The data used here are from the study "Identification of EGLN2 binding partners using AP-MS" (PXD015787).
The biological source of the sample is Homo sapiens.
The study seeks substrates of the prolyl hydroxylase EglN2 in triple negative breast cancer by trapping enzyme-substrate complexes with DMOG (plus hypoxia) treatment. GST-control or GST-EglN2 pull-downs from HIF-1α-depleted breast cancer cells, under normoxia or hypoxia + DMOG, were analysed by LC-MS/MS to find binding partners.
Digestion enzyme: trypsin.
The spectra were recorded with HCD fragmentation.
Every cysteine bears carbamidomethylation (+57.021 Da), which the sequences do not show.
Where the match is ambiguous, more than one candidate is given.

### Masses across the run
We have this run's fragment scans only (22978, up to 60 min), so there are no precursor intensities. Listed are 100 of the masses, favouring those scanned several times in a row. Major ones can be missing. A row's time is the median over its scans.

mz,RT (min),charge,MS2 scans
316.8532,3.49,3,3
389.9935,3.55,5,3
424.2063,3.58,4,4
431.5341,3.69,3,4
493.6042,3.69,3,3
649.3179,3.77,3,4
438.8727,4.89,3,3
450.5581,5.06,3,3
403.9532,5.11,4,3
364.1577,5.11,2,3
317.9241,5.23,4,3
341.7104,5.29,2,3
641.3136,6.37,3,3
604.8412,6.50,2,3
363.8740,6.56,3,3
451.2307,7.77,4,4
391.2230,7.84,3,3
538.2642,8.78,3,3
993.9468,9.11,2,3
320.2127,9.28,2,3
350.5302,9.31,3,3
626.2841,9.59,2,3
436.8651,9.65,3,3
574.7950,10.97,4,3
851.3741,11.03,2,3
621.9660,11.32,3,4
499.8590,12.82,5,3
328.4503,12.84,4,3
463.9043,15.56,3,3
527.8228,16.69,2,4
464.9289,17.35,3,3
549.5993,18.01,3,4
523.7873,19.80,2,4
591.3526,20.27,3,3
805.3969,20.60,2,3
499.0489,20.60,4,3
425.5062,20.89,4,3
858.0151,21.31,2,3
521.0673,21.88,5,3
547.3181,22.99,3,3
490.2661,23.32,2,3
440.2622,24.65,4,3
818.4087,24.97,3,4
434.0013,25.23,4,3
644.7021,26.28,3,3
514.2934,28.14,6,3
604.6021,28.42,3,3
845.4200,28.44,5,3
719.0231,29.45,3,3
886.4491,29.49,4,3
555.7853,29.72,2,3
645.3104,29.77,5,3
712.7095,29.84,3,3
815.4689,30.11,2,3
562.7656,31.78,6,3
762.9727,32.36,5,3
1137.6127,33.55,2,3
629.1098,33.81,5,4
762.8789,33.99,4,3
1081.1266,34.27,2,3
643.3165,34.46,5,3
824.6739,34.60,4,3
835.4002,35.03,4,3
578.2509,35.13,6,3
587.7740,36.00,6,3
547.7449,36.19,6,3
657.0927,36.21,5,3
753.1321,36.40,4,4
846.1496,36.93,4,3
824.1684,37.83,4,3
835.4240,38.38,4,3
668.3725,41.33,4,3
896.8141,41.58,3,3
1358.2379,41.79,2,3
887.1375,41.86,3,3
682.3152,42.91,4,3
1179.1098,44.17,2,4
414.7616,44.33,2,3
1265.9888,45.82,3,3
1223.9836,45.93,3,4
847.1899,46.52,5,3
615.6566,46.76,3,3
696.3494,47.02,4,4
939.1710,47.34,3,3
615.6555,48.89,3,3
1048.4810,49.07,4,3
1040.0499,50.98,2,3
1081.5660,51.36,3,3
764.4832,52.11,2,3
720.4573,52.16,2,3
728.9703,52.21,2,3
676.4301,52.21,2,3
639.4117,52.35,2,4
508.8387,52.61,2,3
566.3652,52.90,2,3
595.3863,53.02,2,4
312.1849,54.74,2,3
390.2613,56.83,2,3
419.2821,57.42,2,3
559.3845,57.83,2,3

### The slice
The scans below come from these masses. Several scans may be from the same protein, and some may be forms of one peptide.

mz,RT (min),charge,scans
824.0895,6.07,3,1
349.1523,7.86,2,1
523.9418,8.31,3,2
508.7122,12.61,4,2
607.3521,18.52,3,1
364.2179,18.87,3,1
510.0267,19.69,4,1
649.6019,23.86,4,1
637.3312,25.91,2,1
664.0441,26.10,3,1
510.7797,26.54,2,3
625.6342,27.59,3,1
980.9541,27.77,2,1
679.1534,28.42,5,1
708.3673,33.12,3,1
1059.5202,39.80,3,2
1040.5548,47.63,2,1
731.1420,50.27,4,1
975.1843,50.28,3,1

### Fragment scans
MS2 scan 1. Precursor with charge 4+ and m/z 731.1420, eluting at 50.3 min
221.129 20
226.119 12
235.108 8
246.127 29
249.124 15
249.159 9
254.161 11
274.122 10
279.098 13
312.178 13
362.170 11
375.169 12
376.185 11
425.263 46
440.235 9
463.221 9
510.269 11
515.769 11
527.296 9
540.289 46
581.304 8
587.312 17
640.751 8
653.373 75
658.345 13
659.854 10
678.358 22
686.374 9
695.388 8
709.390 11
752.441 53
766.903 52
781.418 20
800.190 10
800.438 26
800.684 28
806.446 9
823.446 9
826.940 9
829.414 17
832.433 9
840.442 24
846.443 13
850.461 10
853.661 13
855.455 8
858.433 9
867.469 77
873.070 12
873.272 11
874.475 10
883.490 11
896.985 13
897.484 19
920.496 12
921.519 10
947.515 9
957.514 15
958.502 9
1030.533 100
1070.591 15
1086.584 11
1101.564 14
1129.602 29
Candidate: RPWFAGNKITFVDFLVYDVLDLHR [0.99]
From: Glutathione S-transferase Mu 1 (GSTM1, P09488)
Assignments:
221.129 20 internal TF-CO
226.119 12 unassigned
235.108 8 unassigned
246.127 29 unassigned
249.124 15 internal TF
249.159 9 unassigned
254.161 11 b2
274.122 10 unassigned
279.098 13 internal YD
312.178 13 y2
362.170 11 internal FVD
375.169 12 unassigned
376.185 11 internal DFL
425.263 46 y3
440.235 9 unassigned
463.221 9 internal TFVD
510.269 11 unassigned
515.769 11 y8^2+
527.296 9 unassigned
540.289 46 y4
581.304 8 unassigned
587.312 17 b4
640.751 8 unassigned
653.373 75 y5
658.345 13 b5
659.854 10 b11^2+
678.358 22 unassigned
686.374 9 y11-H2O^2+
695.388 8 y11^2+
709.390 11 b12^2+
752.441 53 y6
766.903 52 b13^2+
781.418 20 unassigned
800.190 10 unassigned
800.438 26 unassigned
800.684 28 unassigned
806.446 9 unassigned
823.446 9 unassigned
826.940 9 unassigned
829.414 17 b7
832.433 9 unassigned
840.442 24 b14^2+
846.443 13 unassigned
850.461 10 unassigned
853.661 13 unassigned
855.455 8 unassigned
858.433 9 unassigned
867.469 77 y7
873.070 12 unassigned
873.272 11 unassigned
874.475 10 unassigned
883.490 11 unassigned
896.985 13 b15^2+
897.484 19 b15^2+ iso1
920.496 12 unassigned
921.519 10 unassigned
947.515 9 unassigned
957.514 15 b8
958.502 9 unassigned
1030.533 100 y8
1070.591 15 b9
1086.584 11 unassigned
1101.564 14 unassigned
1129.602 29 y9

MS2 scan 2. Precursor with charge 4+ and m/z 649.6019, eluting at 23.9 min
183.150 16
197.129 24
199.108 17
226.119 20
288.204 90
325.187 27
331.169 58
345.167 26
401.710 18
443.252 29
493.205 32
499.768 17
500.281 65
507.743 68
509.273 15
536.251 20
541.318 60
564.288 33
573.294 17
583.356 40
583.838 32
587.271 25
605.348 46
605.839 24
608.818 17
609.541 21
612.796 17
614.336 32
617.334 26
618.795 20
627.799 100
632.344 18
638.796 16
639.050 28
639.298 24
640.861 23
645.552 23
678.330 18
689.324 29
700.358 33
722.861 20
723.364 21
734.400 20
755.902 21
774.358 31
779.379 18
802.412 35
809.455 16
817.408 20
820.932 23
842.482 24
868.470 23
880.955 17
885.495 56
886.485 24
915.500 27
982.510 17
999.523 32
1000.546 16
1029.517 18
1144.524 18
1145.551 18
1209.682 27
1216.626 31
Candidate: VAPEEHPVLLTEAPLNPK[+43.0058]ANREK [0.35]
From: Actin, cytoplasmic 1 (ACTB, P60709) (or a close relative), if the peptide is right
Assignments:
183.150 16 unassigned
197.129 24 unassigned
199.108 17 unassigned
226.119 20 unassigned
288.204 90 unassigned
325.187 27 unassigned
331.169 58 unassigned
345.167 26 unassigned
401.710 18 unassigned
443.252 29 y7^2+
493.205 32 unassigned
499.768 17 unassigned
500.281 65 y8^2+
507.743 68 unassigned
509.273 15 unassigned
536.251 20 unassigned
541.318 60 unassigned
564.288 33 unassigned
573.294 17 unassigned
583.356 40 unassigned
583.838 32 unassigned
587.271 25 unassigned
605.348 46 y10^2+
605.839 24 unassigned
608.818 17 unassigned
609.541 21 unassigned
612.796 17 unassigned
614.336 32 unassigned
617.334 26 y5
618.795 20 unassigned
627.799 100 unassigned
632.344 18 y11-NH3^2+
638.796 16 unassigned
639.050 28 unassigned
639.298 24 unassigned
640.861 23 y11^2+
645.552 23 unassigned
678.330 18 unassigned
689.324 29 unassigned
700.358 33 unassigned
722.861 20 unassigned
723.364 21 unassigned
734.400 20 unassigned
755.902 21 y13^2+
774.358 31 unassigned
779.379 18 unassigned
802.412 35 unassigned
809.455 16 unassigned
817.408 20 unassigned
820.932 23 unassigned
842.482 24 unassigned
868.470 23 y7-NH3
880.955 17 unassigned
885.495 56 y7
886.485 24 unassigned
915.500 27 unassigned
982.510 17 y8-NH3
999.523 32 y8
1000.546 16 unassigned
1029.517 18 unassigned
1144.524 18 unassigned
1145.551 18 unassigned
1209.682 27 y10
1216.626 31 b22-NH3^2+

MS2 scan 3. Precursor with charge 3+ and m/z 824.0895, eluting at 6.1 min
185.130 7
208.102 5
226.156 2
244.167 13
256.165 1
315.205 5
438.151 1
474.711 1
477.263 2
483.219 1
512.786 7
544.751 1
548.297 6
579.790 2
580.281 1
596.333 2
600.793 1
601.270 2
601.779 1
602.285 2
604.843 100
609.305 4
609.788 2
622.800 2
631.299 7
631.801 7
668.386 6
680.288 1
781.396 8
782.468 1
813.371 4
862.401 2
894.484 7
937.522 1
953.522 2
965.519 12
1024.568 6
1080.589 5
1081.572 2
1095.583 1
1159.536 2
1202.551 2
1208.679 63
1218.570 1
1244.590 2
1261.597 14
Candidate: unknown

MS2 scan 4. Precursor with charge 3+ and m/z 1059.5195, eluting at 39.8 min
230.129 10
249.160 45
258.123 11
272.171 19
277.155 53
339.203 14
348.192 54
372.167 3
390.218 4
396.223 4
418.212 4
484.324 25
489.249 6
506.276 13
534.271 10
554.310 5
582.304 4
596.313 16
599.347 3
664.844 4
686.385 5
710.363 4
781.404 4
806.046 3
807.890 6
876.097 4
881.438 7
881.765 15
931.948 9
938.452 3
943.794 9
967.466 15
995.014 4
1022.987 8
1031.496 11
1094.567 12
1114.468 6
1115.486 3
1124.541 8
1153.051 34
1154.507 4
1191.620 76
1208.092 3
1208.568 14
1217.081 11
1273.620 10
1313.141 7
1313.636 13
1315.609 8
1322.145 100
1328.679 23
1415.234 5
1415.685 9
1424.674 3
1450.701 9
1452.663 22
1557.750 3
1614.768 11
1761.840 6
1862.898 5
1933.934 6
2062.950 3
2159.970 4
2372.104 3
Candidate: no reliable match

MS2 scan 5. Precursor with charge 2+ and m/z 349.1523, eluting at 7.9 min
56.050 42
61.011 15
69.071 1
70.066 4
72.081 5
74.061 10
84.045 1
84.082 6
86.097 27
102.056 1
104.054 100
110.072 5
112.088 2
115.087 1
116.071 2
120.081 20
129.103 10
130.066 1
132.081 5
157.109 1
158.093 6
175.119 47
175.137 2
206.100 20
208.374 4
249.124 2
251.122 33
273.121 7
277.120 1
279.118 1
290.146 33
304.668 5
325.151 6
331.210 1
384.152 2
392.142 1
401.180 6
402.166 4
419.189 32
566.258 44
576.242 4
Candidate: unknown

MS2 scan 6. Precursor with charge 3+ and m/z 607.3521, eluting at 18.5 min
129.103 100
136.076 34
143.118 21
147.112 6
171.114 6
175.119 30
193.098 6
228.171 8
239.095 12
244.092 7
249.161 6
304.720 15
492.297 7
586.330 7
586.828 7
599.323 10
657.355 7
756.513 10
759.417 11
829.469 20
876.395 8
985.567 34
Candidate: no reliable match

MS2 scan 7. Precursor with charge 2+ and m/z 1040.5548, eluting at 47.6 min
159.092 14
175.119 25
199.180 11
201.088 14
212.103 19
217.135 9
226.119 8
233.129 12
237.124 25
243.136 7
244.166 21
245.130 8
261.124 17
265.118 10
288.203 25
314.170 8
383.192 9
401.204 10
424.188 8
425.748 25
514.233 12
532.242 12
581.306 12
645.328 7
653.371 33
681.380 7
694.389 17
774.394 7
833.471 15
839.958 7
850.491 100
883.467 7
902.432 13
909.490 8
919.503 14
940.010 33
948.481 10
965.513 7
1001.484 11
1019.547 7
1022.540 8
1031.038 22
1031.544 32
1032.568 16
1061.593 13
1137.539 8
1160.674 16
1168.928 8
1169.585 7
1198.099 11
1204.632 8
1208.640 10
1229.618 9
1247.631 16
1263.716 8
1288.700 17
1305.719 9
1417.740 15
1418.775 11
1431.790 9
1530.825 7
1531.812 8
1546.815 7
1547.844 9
Candidate: no reliable match

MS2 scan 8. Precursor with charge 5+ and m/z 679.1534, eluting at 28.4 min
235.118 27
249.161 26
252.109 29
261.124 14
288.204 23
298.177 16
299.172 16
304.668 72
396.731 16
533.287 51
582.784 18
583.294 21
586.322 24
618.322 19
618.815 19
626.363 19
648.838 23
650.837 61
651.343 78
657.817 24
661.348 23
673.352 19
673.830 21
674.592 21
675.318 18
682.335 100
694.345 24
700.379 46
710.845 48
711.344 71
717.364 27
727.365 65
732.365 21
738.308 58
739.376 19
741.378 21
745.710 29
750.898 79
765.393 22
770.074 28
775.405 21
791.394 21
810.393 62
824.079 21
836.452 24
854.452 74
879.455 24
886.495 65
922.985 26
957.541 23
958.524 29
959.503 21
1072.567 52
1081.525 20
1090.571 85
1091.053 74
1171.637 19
Candidate: NHEEEVKGLQAQIASSGLTVEVDAPKSQDLAK [0.90]
From: Keratin, type I cytoskeletal 18 (KRT18, P05783) (or a close relative)
Assignments:
235.118 27 unassigned
249.161 26 unassigned
252.109 29 b2
261.124 14 unassigned
288.204 23 unassigned
298.177 16 unassigned
299.172 16 internal GLQ
304.668 72 unassigned
396.731 16 unassigned
533.287 51 unassigned
582.784 18 b10^2+
583.294 21 unassigned
586.322 24 y11^2+
618.322 19 unassigned
618.815 19 unassigned
626.363 19 unassigned
648.838 23 unassigned
650.837 61 y12^2+
651.343 78 y12^2+ iso1
657.817 24 unassigned
661.348 23 y6
673.352 19 unassigned
673.830 21 b12-NH3^2+
674.592 21 unassigned
675.318 18 unassigned
682.335 100 b12^2+
694.345 24 unassigned
700.379 46 y13^2+
710.845 48 unassigned
711.344 71 unassigned
717.364 27 unassigned
727.365 65 unassigned
732.365 21 unassigned
738.308 58 b6
739.376 19 unassigned
741.378 21 unassigned
745.710 29 unassigned
750.898 79 y14^2+
765.393 22 b14-H2O^2+
770.074 28 unassigned
775.405 21 unassigned
791.394 21 unassigned
810.393 62 unassigned
824.079 21 unassigned
836.452 24 unassigned
854.452 74 unassigned
879.455 24 y17^2+
886.495 65 y8
922.985 26 y18^2+
957.541 23 y9
958.524 29 unassigned
959.503 21 unassigned
1072.567 52 y10
1081.525 20 unassigned
1090.571 85 unassigned
1091.053 74 unassigned
1171.637 19 y11

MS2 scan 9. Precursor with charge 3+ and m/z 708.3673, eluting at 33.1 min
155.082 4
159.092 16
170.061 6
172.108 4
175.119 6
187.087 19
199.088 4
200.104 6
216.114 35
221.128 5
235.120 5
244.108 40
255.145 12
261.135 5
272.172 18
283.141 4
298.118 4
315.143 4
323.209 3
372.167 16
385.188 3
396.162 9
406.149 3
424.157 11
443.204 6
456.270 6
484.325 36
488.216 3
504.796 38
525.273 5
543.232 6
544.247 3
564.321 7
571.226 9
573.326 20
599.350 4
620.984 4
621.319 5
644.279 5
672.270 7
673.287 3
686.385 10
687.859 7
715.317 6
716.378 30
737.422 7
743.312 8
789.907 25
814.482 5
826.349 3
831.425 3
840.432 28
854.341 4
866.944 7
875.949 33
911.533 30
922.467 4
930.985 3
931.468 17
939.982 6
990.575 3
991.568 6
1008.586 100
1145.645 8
Candidate: unassigned

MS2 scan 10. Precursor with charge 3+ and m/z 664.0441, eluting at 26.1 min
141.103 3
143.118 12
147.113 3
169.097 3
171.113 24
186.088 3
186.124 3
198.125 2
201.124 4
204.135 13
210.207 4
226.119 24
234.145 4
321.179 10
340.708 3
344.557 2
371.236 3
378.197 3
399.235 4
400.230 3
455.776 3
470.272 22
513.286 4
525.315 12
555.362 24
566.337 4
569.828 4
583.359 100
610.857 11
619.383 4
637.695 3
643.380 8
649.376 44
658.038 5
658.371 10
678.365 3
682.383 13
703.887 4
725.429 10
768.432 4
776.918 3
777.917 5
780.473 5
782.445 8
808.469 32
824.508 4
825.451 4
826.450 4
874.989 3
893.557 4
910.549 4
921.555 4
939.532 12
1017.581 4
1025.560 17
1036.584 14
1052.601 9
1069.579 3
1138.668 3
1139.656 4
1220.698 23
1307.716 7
Candidate: AAGASRIIGIDINSEKFVK via the M+1 peak [0.40]
From: All-trans-retinol dehydrogenase [NAD(+)] ADH4 (ADH4, P08319), if the peptide is right
Assignments:
141.103 3 unassigned
143.118 12 unassigned
147.113 3 y1
169.097 3 unassigned
171.113 24 unassigned
186.088 3 unassigned
186.124 3 unassigned
198.125 2 unassigned
201.124 4 unassigned
204.135 13 unassigned
210.207 4 unassigned
226.119 24 unassigned
234.145 4 unassigned
321.179 10 unassigned
340.708 3 unassigned
344.557 2 unassigned
371.236 3 unassigned
378.197 3 unassigned
399.235 4 b9^2+
400.230 3 unassigned
455.776 3 b10^2+
470.272 22 unassigned
513.286 4 b11^2+
525.315 12 unassigned
555.362 24 unassigned
566.337 4 unassigned
569.828 4 b12^2+
583.359 100 unassigned
610.857 11 unassigned
619.383 4 unassigned
637.695 3 unassigned
643.380 8 unassigned
649.376 44 unassigned
658.038 5 precursor-NH3^3+
658.371 10 precursor-NH3^3+ iso1
678.365 3 unassigned
682.383 13 unassigned
703.887 4 unassigned
725.429 10 unassigned
768.432 4 unassigned
776.918 3 unassigned
777.917 5 unassigned
780.473 5 unassigned
782.445 8 unassigned
808.469 32 unassigned
824.508 4 unassigned
825.451 4 unassigned
826.450 4 unassigned
874.989 3 unassigned
893.557 4 unassigned
910.549 4 b10
921.555 4 unassigned
939.532 12 unassigned
1017.581 4 unassigned
1025.560 17 b11
1036.584 14 unassigned
1052.601 9 unassigned
1069.579 3 unassigned
1138.668 3 b12
1139.656 4 unassigned
1220.698 23 unassigned
1307.716 7 unassigned

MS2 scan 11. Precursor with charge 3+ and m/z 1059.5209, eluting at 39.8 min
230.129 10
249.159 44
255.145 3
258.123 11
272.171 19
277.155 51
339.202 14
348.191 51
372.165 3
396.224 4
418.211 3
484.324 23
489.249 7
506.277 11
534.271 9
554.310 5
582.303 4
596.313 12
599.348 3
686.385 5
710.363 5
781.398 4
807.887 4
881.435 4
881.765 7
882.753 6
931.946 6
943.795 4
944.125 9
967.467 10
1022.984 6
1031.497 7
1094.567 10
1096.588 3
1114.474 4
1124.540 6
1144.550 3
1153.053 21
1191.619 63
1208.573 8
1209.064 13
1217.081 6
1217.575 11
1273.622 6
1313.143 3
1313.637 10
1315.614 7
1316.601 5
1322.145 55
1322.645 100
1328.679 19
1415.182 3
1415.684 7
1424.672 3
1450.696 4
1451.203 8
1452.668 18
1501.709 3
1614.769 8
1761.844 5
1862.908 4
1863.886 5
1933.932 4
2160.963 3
Candidate: none found

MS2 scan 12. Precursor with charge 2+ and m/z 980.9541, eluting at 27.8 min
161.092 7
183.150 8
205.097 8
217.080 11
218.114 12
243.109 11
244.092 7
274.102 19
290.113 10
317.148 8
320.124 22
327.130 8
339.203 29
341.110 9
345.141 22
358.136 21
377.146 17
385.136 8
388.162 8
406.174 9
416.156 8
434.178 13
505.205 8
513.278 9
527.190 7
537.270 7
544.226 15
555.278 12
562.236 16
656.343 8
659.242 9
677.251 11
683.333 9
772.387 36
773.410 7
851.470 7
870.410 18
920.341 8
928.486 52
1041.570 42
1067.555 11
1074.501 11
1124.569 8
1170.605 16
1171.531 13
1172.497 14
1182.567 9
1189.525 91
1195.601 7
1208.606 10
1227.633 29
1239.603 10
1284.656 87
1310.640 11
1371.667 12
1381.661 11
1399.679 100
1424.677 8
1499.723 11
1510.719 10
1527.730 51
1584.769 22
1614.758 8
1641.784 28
Candidate: no reliable match

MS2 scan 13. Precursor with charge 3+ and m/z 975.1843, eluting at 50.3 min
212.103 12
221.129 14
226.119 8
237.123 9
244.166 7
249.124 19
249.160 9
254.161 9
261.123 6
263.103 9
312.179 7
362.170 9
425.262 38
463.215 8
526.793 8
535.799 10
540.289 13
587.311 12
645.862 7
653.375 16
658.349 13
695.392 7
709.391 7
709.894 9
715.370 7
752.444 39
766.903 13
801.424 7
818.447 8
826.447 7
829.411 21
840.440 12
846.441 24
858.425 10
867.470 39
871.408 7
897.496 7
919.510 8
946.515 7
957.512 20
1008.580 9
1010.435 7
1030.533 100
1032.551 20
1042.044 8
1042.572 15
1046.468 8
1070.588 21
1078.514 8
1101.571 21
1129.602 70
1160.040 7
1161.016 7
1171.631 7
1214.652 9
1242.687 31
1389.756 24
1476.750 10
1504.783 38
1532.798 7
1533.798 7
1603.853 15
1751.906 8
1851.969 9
Candidate: RPWFAGNKITFVDFLVYDVLDLHR via the M+2 peak [0.90]
From: Glutathione S-transferase Mu 1 (GSTM1, P09488)
Assignments:
212.103 12 unassigned
221.129 14 internal TF-CO
226.119 8 unassigned
237.123 9 unassigned
244.166 7 unassigned
249.124 19 internal TF
249.160 9 unassigned
254.161 9 b2
261.123 6 unassigned
263.103 9 internal DF
312.179 7 y2
362.170 9 internal FVD
425.262 38 y3
463.215 8 unassigned
526.793 8 b9-H2O^2+
535.799 10 b9^2+
540.289 13 y4
587.311 12 b4
645.862 7 unassigned
653.375 16 y5
658.349 13 b5
695.392 7 unassigned
709.391 7 b12^2+
709.894 9 b12^2+ iso1
715.370 7 b6
752.444 39 y6
766.903 13 b13^2+
801.424 7 unassigned
818.447 8 unassigned
826.447 7 unassigned
829.411 21 b7
840.440 12 b14^2+
846.441 24 unassigned
858.425 10 unassigned
867.470 39 y7
871.408 7 unassigned
897.496 7 unassigned
919.510 8 unassigned
946.515 7 b16^2+
957.512 20 b8
1008.580 9 unassigned
1010.435 7 unassigned
1030.533 100 y8
1032.551 20 unassigned
1042.044 8 unassigned
1042.572 15 unassigned
1046.468 8 unassigned
1070.588 21 b9
1078.514 8 unassigned
1101.571 21 unassigned
1129.602 70 y9
1160.040 7 unassigned
1161.016 7 unassigned
1171.631 7 b10
1214.652 9 unassigned
1242.687 31 y10
1389.756 24 y11
1476.750 10 unassigned
1504.783 38 y12
1532.798 7 b13
1533.798 7 b13 iso1
1603.853 15 y13
1751.906 8 unassigned
1851.969 9 y15

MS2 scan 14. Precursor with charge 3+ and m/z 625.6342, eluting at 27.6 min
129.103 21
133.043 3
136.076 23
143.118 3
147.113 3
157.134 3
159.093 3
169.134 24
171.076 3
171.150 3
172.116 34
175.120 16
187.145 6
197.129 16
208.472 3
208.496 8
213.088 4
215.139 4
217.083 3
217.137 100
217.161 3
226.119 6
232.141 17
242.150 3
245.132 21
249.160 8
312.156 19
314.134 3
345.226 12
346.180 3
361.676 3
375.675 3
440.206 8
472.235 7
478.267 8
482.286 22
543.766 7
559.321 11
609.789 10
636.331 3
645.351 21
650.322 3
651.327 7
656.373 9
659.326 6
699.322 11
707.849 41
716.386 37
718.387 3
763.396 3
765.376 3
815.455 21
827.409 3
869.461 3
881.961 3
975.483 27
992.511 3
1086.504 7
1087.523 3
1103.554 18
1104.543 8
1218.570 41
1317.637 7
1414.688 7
Candidate: MLTDPVDQCVAYHLGR [0.99]
From: Cyanocobalamin reductase / alkylcobalamin dealkylase (MMACHC, Q9Y4U1)
Assignments:
129.103 21 unassigned
133.043 3 imm(C(cam))
136.076 23 imm(Y)
143.118 3 unassigned
147.113 3 unassigned
157.134 3 unassigned
159.093 3 unassigned
169.134 24 internal PV-CO
171.076 3 unassigned
171.150 3 unassigned
172.116 34 unassigned
175.120 16 y1
187.145 6 internal LT-CO
197.129 16 internal PV
208.472 3 unassigned
208.496 8 unassigned
213.088 4 internal DP
215.139 4 internal LT
217.083 3 internal TD
217.137 100 a2
217.161 3 unassigned
226.119 6 unassigned
232.141 17 y2
242.150 3 unassigned
245.132 21 b2
249.160 8 unassigned
312.156 19 internal DPV
314.134 3 internal TDP
345.226 12 y3
346.180 3 b3
361.676 3 unassigned
375.675 3 unassigned
440.206 8 unassigned
472.235 7 unassigned
478.267 8 unassigned
482.286 22 y4
543.766 7 y9-NH3^2+
559.321 11 unassigned
609.789 10 y10^2+
636.331 3 unassigned
645.351 21 y5
650.322 3 y11-H2O^2+
651.327 7 unassigned
656.373 9 unassigned
659.326 6 y11^2+
699.322 11 unassigned
707.849 41 y12^2+
716.386 37 y6
718.387 3 unassigned
763.396 3 unassigned
765.376 3 unassigned
815.455 21 y7
827.409 3 unassigned
869.461 3 unassigned
881.961 3 unassigned
975.483 27 y8
992.511 3 unassigned
1086.504 7 y9-NH3
1087.523 3 unassigned
1103.554 18 y9
1104.543 8 unassigned
1218.570 41 y10
1317.637 7 y11
1414.688 7 y12

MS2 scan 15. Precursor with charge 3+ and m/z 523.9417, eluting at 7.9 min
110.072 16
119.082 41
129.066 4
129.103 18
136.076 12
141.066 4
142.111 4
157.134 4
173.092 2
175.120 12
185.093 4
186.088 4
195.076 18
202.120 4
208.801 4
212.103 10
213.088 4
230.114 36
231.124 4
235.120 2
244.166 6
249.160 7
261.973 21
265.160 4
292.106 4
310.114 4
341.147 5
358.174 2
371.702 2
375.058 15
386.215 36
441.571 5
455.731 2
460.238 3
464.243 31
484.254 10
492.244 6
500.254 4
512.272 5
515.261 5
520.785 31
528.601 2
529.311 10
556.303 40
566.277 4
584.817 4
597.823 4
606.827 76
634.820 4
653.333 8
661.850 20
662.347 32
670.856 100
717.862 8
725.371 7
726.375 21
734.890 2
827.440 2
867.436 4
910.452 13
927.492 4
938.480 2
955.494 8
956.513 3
Candidate: no peptide assigned

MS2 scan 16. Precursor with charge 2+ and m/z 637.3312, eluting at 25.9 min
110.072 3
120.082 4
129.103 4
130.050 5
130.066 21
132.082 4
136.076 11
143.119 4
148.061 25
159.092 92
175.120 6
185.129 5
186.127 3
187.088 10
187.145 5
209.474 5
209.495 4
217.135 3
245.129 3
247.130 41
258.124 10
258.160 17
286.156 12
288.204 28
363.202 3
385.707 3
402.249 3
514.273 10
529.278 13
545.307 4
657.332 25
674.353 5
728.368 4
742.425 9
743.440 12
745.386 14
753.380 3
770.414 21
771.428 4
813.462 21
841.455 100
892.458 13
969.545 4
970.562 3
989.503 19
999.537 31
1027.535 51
Candidate: none found

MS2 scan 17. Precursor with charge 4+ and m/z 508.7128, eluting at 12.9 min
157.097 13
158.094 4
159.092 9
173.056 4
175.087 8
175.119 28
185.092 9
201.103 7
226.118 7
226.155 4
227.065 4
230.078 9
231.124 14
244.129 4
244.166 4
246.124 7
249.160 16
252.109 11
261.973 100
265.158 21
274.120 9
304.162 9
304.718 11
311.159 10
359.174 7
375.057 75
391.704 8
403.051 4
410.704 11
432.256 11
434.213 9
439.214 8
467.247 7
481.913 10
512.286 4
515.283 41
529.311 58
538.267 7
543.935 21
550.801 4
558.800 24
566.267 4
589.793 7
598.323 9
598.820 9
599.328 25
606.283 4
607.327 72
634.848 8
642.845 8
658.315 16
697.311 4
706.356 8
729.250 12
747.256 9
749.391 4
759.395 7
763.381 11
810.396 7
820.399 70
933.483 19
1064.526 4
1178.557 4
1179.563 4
Candidate: none found

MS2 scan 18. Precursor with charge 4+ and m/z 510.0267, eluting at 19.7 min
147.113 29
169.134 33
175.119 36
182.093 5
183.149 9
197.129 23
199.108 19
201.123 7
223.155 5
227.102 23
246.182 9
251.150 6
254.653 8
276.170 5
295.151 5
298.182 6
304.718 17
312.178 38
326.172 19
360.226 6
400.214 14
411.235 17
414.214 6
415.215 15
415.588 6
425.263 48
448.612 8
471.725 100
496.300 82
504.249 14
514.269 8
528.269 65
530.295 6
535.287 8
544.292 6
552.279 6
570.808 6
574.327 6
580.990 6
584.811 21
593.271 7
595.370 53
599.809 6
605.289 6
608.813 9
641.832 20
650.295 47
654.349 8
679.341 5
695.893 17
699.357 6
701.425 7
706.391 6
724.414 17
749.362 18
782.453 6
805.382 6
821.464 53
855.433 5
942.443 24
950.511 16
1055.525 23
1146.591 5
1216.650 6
Candidate: [+42.0106]-AFKDTGKTPVEPEVAIHR [0.99]
From: Small ribosomal subunit protein uS10 (RPS20, P60866)
Assignments:
147.113 29 unassigned
169.134 33 unassigned
175.119 36 y1
182.093 5 unassigned
183.149 9 unassigned
197.129 23 unassigned
199.108 19 unassigned
201.123 7 unassigned
223.155 5 unassigned
227.102 23 unassigned
246.182 9 unassigned
251.150 6 unassigned
254.653 8 unassigned
276.170 5 unassigned
295.151 5 y2-NH3
298.182 6 y5^2+
304.718 17 unassigned
312.178 38 y2
326.172 19 internal PVE
360.226 6 unassigned
400.214 14 unassigned
411.235 17 y7^2+
414.214 6 unassigned
415.215 15 unassigned
415.588 6 unassigned
425.263 48 y3
448.612 8 unassigned
471.725 100 unassigned
496.300 82 y4
504.249 14 b4
514.269 8 unassigned
528.269 65 unassigned
530.295 6 unassigned
535.287 8 b10-H2O^2+
544.292 6 b10^2+
552.279 6 unassigned
570.808 6 unassigned
574.327 6 unassigned
580.990 6 unassigned
584.811 21 unassigned
593.271 7 unassigned
595.370 53 y5
599.809 6 b11-H2O^2+
605.289 6 b5
608.813 9 b11^2+
641.832 20 unassigned
650.295 47 unassigned
654.349 8 unassigned
679.341 5 unassigned
695.893 17 unassigned
699.357 6 unassigned
701.425 7 unassigned
706.391 6 y6-H2O
724.414 17 y6
749.362 18 unassigned
782.453 6 unassigned
805.382 6 unassigned
821.464 53 y7
855.433 5 unassigned
942.443 24 unassigned
950.511 16 y8
1055.525 23 unassigned
1146.591 5 unassigned
1216.650 6 unassigned

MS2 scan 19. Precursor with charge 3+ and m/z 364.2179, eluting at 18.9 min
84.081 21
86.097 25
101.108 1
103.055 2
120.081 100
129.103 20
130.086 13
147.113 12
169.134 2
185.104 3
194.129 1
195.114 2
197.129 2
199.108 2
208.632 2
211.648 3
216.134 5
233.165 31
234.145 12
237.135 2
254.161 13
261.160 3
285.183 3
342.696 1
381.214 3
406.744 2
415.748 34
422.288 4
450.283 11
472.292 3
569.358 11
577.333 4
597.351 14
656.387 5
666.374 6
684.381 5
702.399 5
Candidate: FLPRPVFSK [0.99]
From: Glutathione S-transferase Mu 1 (GSTM1, P09488)
Assignments:
84.081 21 imm(K-NH3)
86.097 25 imm(L/I)
101.108 1 imm(K)
103.055 2 unassigned
120.081 100 imm(F)
129.103 20 y1-H2O
130.086 13 y1-NH3
147.113 12 y1
169.134 2 internal PV-CO
185.104 3 unassigned
194.129 1 unassigned
195.114 2 unassigned
197.129 2 internal PV
199.108 2 unassigned
208.632 2 unassigned
211.648 3 unassigned
216.134 5 y2-H2O
233.165 31 a2
234.145 12 y2
237.135 2 unassigned
254.161 13 internal PR
261.160 3 b2
285.183 3 unassigned
342.696 1 unassigned
381.214 3 y3
406.744 2 y7-H2O^2+
415.748 34 y7^2+
422.288 4 unassigned
450.283 11 internal PRPV
472.292 3 y8^2+
569.358 11 unassigned
577.333 4 y5
597.351 14 internal PRPVF
656.387 5 unassigned
666.374 6 unassigned
684.381 5 internal PRPVFS
702.399 5 unassigned

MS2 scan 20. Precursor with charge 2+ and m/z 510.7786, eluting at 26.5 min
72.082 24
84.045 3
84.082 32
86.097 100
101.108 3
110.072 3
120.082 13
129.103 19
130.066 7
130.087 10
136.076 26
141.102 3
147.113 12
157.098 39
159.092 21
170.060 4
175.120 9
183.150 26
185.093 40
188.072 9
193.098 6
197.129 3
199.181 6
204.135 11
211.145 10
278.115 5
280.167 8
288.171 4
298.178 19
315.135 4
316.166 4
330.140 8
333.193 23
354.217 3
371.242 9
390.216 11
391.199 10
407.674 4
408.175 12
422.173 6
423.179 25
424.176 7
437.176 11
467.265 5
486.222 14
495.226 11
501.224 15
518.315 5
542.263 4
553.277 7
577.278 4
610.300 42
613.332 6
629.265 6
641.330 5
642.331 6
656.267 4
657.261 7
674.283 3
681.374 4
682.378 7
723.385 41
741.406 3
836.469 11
Candidate: SPLYGLQSR [0.55]
From: Transient receptor potential cation channel subfamily M member 5 (TRPM5, Q9NZQ8), if the peptide is right
Assignments:
72.082 24 unassigned
84.045 3 imm(Q-NH3)
84.082 32 unassigned
86.097 100 imm(L/I)
101.108 3 unassigned
110.072 3 unassigned
120.082 13 unassigned
129.103 19 unassigned
130.066 7 unassigned
130.087 10 unassigned
136.076 26 imm(Y)
141.102 3 unassigned
147.113 12 unassigned
157.098 39 a2
159.092 21 unassigned
170.060 4 unassigned
175.120 9 y1
183.150 26 unassigned
185.093 40 b2
188.072 9 unassigned
193.098 6 unassigned
197.129 3 unassigned
199.181 6 unassigned
204.135 11 unassigned
211.145 10 unassigned
278.115 5 unassigned
280.167 8 b3-H2O
288.171 4 unassigned
298.178 19 b3
315.135 4 unassigned
316.166 4 unassigned
330.140 8 unassigned
333.193 23 unassigned
354.217 3 unassigned
371.242 9 unassigned
390.216 11 y3
391.199 10 unassigned
407.674 4 unassigned
408.175 12 unassigned
422.173 6 unassigned
423.179 25 unassigned
424.176 7 unassigned
437.176 11 unassigned
467.265 5 y8^2+
486.222 14 unassigned
495.226 11 unassigned
501.224 15 unassigned
518.315 5 unassigned
542.263 4 unassigned
553.277 7 unassigned
577.278 4 unassigned
610.300 42 unassigned
613.332 6 b6-H2O
629.265 6 unassigned
641.330 5 unassigned
642.331 6 unassigned
656.267 4 unassigned
657.261 7 unassigned
674.283 3 unassigned
681.374 4 unassigned
682.378 7 unassigned
723.385 41 y6
741.406 3 b7-H2O
836.469 11 y7

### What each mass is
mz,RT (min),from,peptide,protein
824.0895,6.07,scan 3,unassigned,-
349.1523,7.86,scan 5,unassigned,-
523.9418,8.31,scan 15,unassigned,-
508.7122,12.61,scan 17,unassigned,-
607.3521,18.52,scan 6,unassigned,-
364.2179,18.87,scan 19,FLPRPVFSK,GSTM1
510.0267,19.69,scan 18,[+42.0106]-AFKDTGKTPVEPEVAIHR,RPS20
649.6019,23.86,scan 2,VAPEEHPVLLTEAPLNPK[+43.0058]ANREK (only a guess),"ACTB (or a close relative), if the peptide is right"
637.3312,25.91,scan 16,unassigned,-
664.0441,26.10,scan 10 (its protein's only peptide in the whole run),AAGASRIIGIDINSEKFVK via the M+1 peak (only a guess),"ADH4, if the peptide is right (rests on one peptide)"
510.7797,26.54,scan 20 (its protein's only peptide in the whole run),SPLYGLQSR (uncertain),"TRPM5, if the peptide is right (rests on one peptide)"
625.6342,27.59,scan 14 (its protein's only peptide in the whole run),MLTDPVDQCVAYHLGR,MMACHC (rests on one peptide)
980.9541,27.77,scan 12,unassigned,-
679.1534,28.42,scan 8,NHEEEVKGLQAQIASSGLTVEVDAPKSQDLAK,KRT18 (or a close relative)
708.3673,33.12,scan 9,unassigned,-
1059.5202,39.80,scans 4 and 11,unassigned,-
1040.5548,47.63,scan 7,unassigned,-
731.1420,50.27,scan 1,RPWFAGNKITFVDFLVYDVLDLHR,GSTM1
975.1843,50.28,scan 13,RPWFAGNKITFVDFLVYDVLDLHR via the M+2 peak,GSTM1

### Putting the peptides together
- Scans 1, 13 and 19: 2 peptides of Glutathione S-transferase Mu 1 (GSTM1, P09488). These scans cover residues 145-168 and 203-211 of its 218 residues.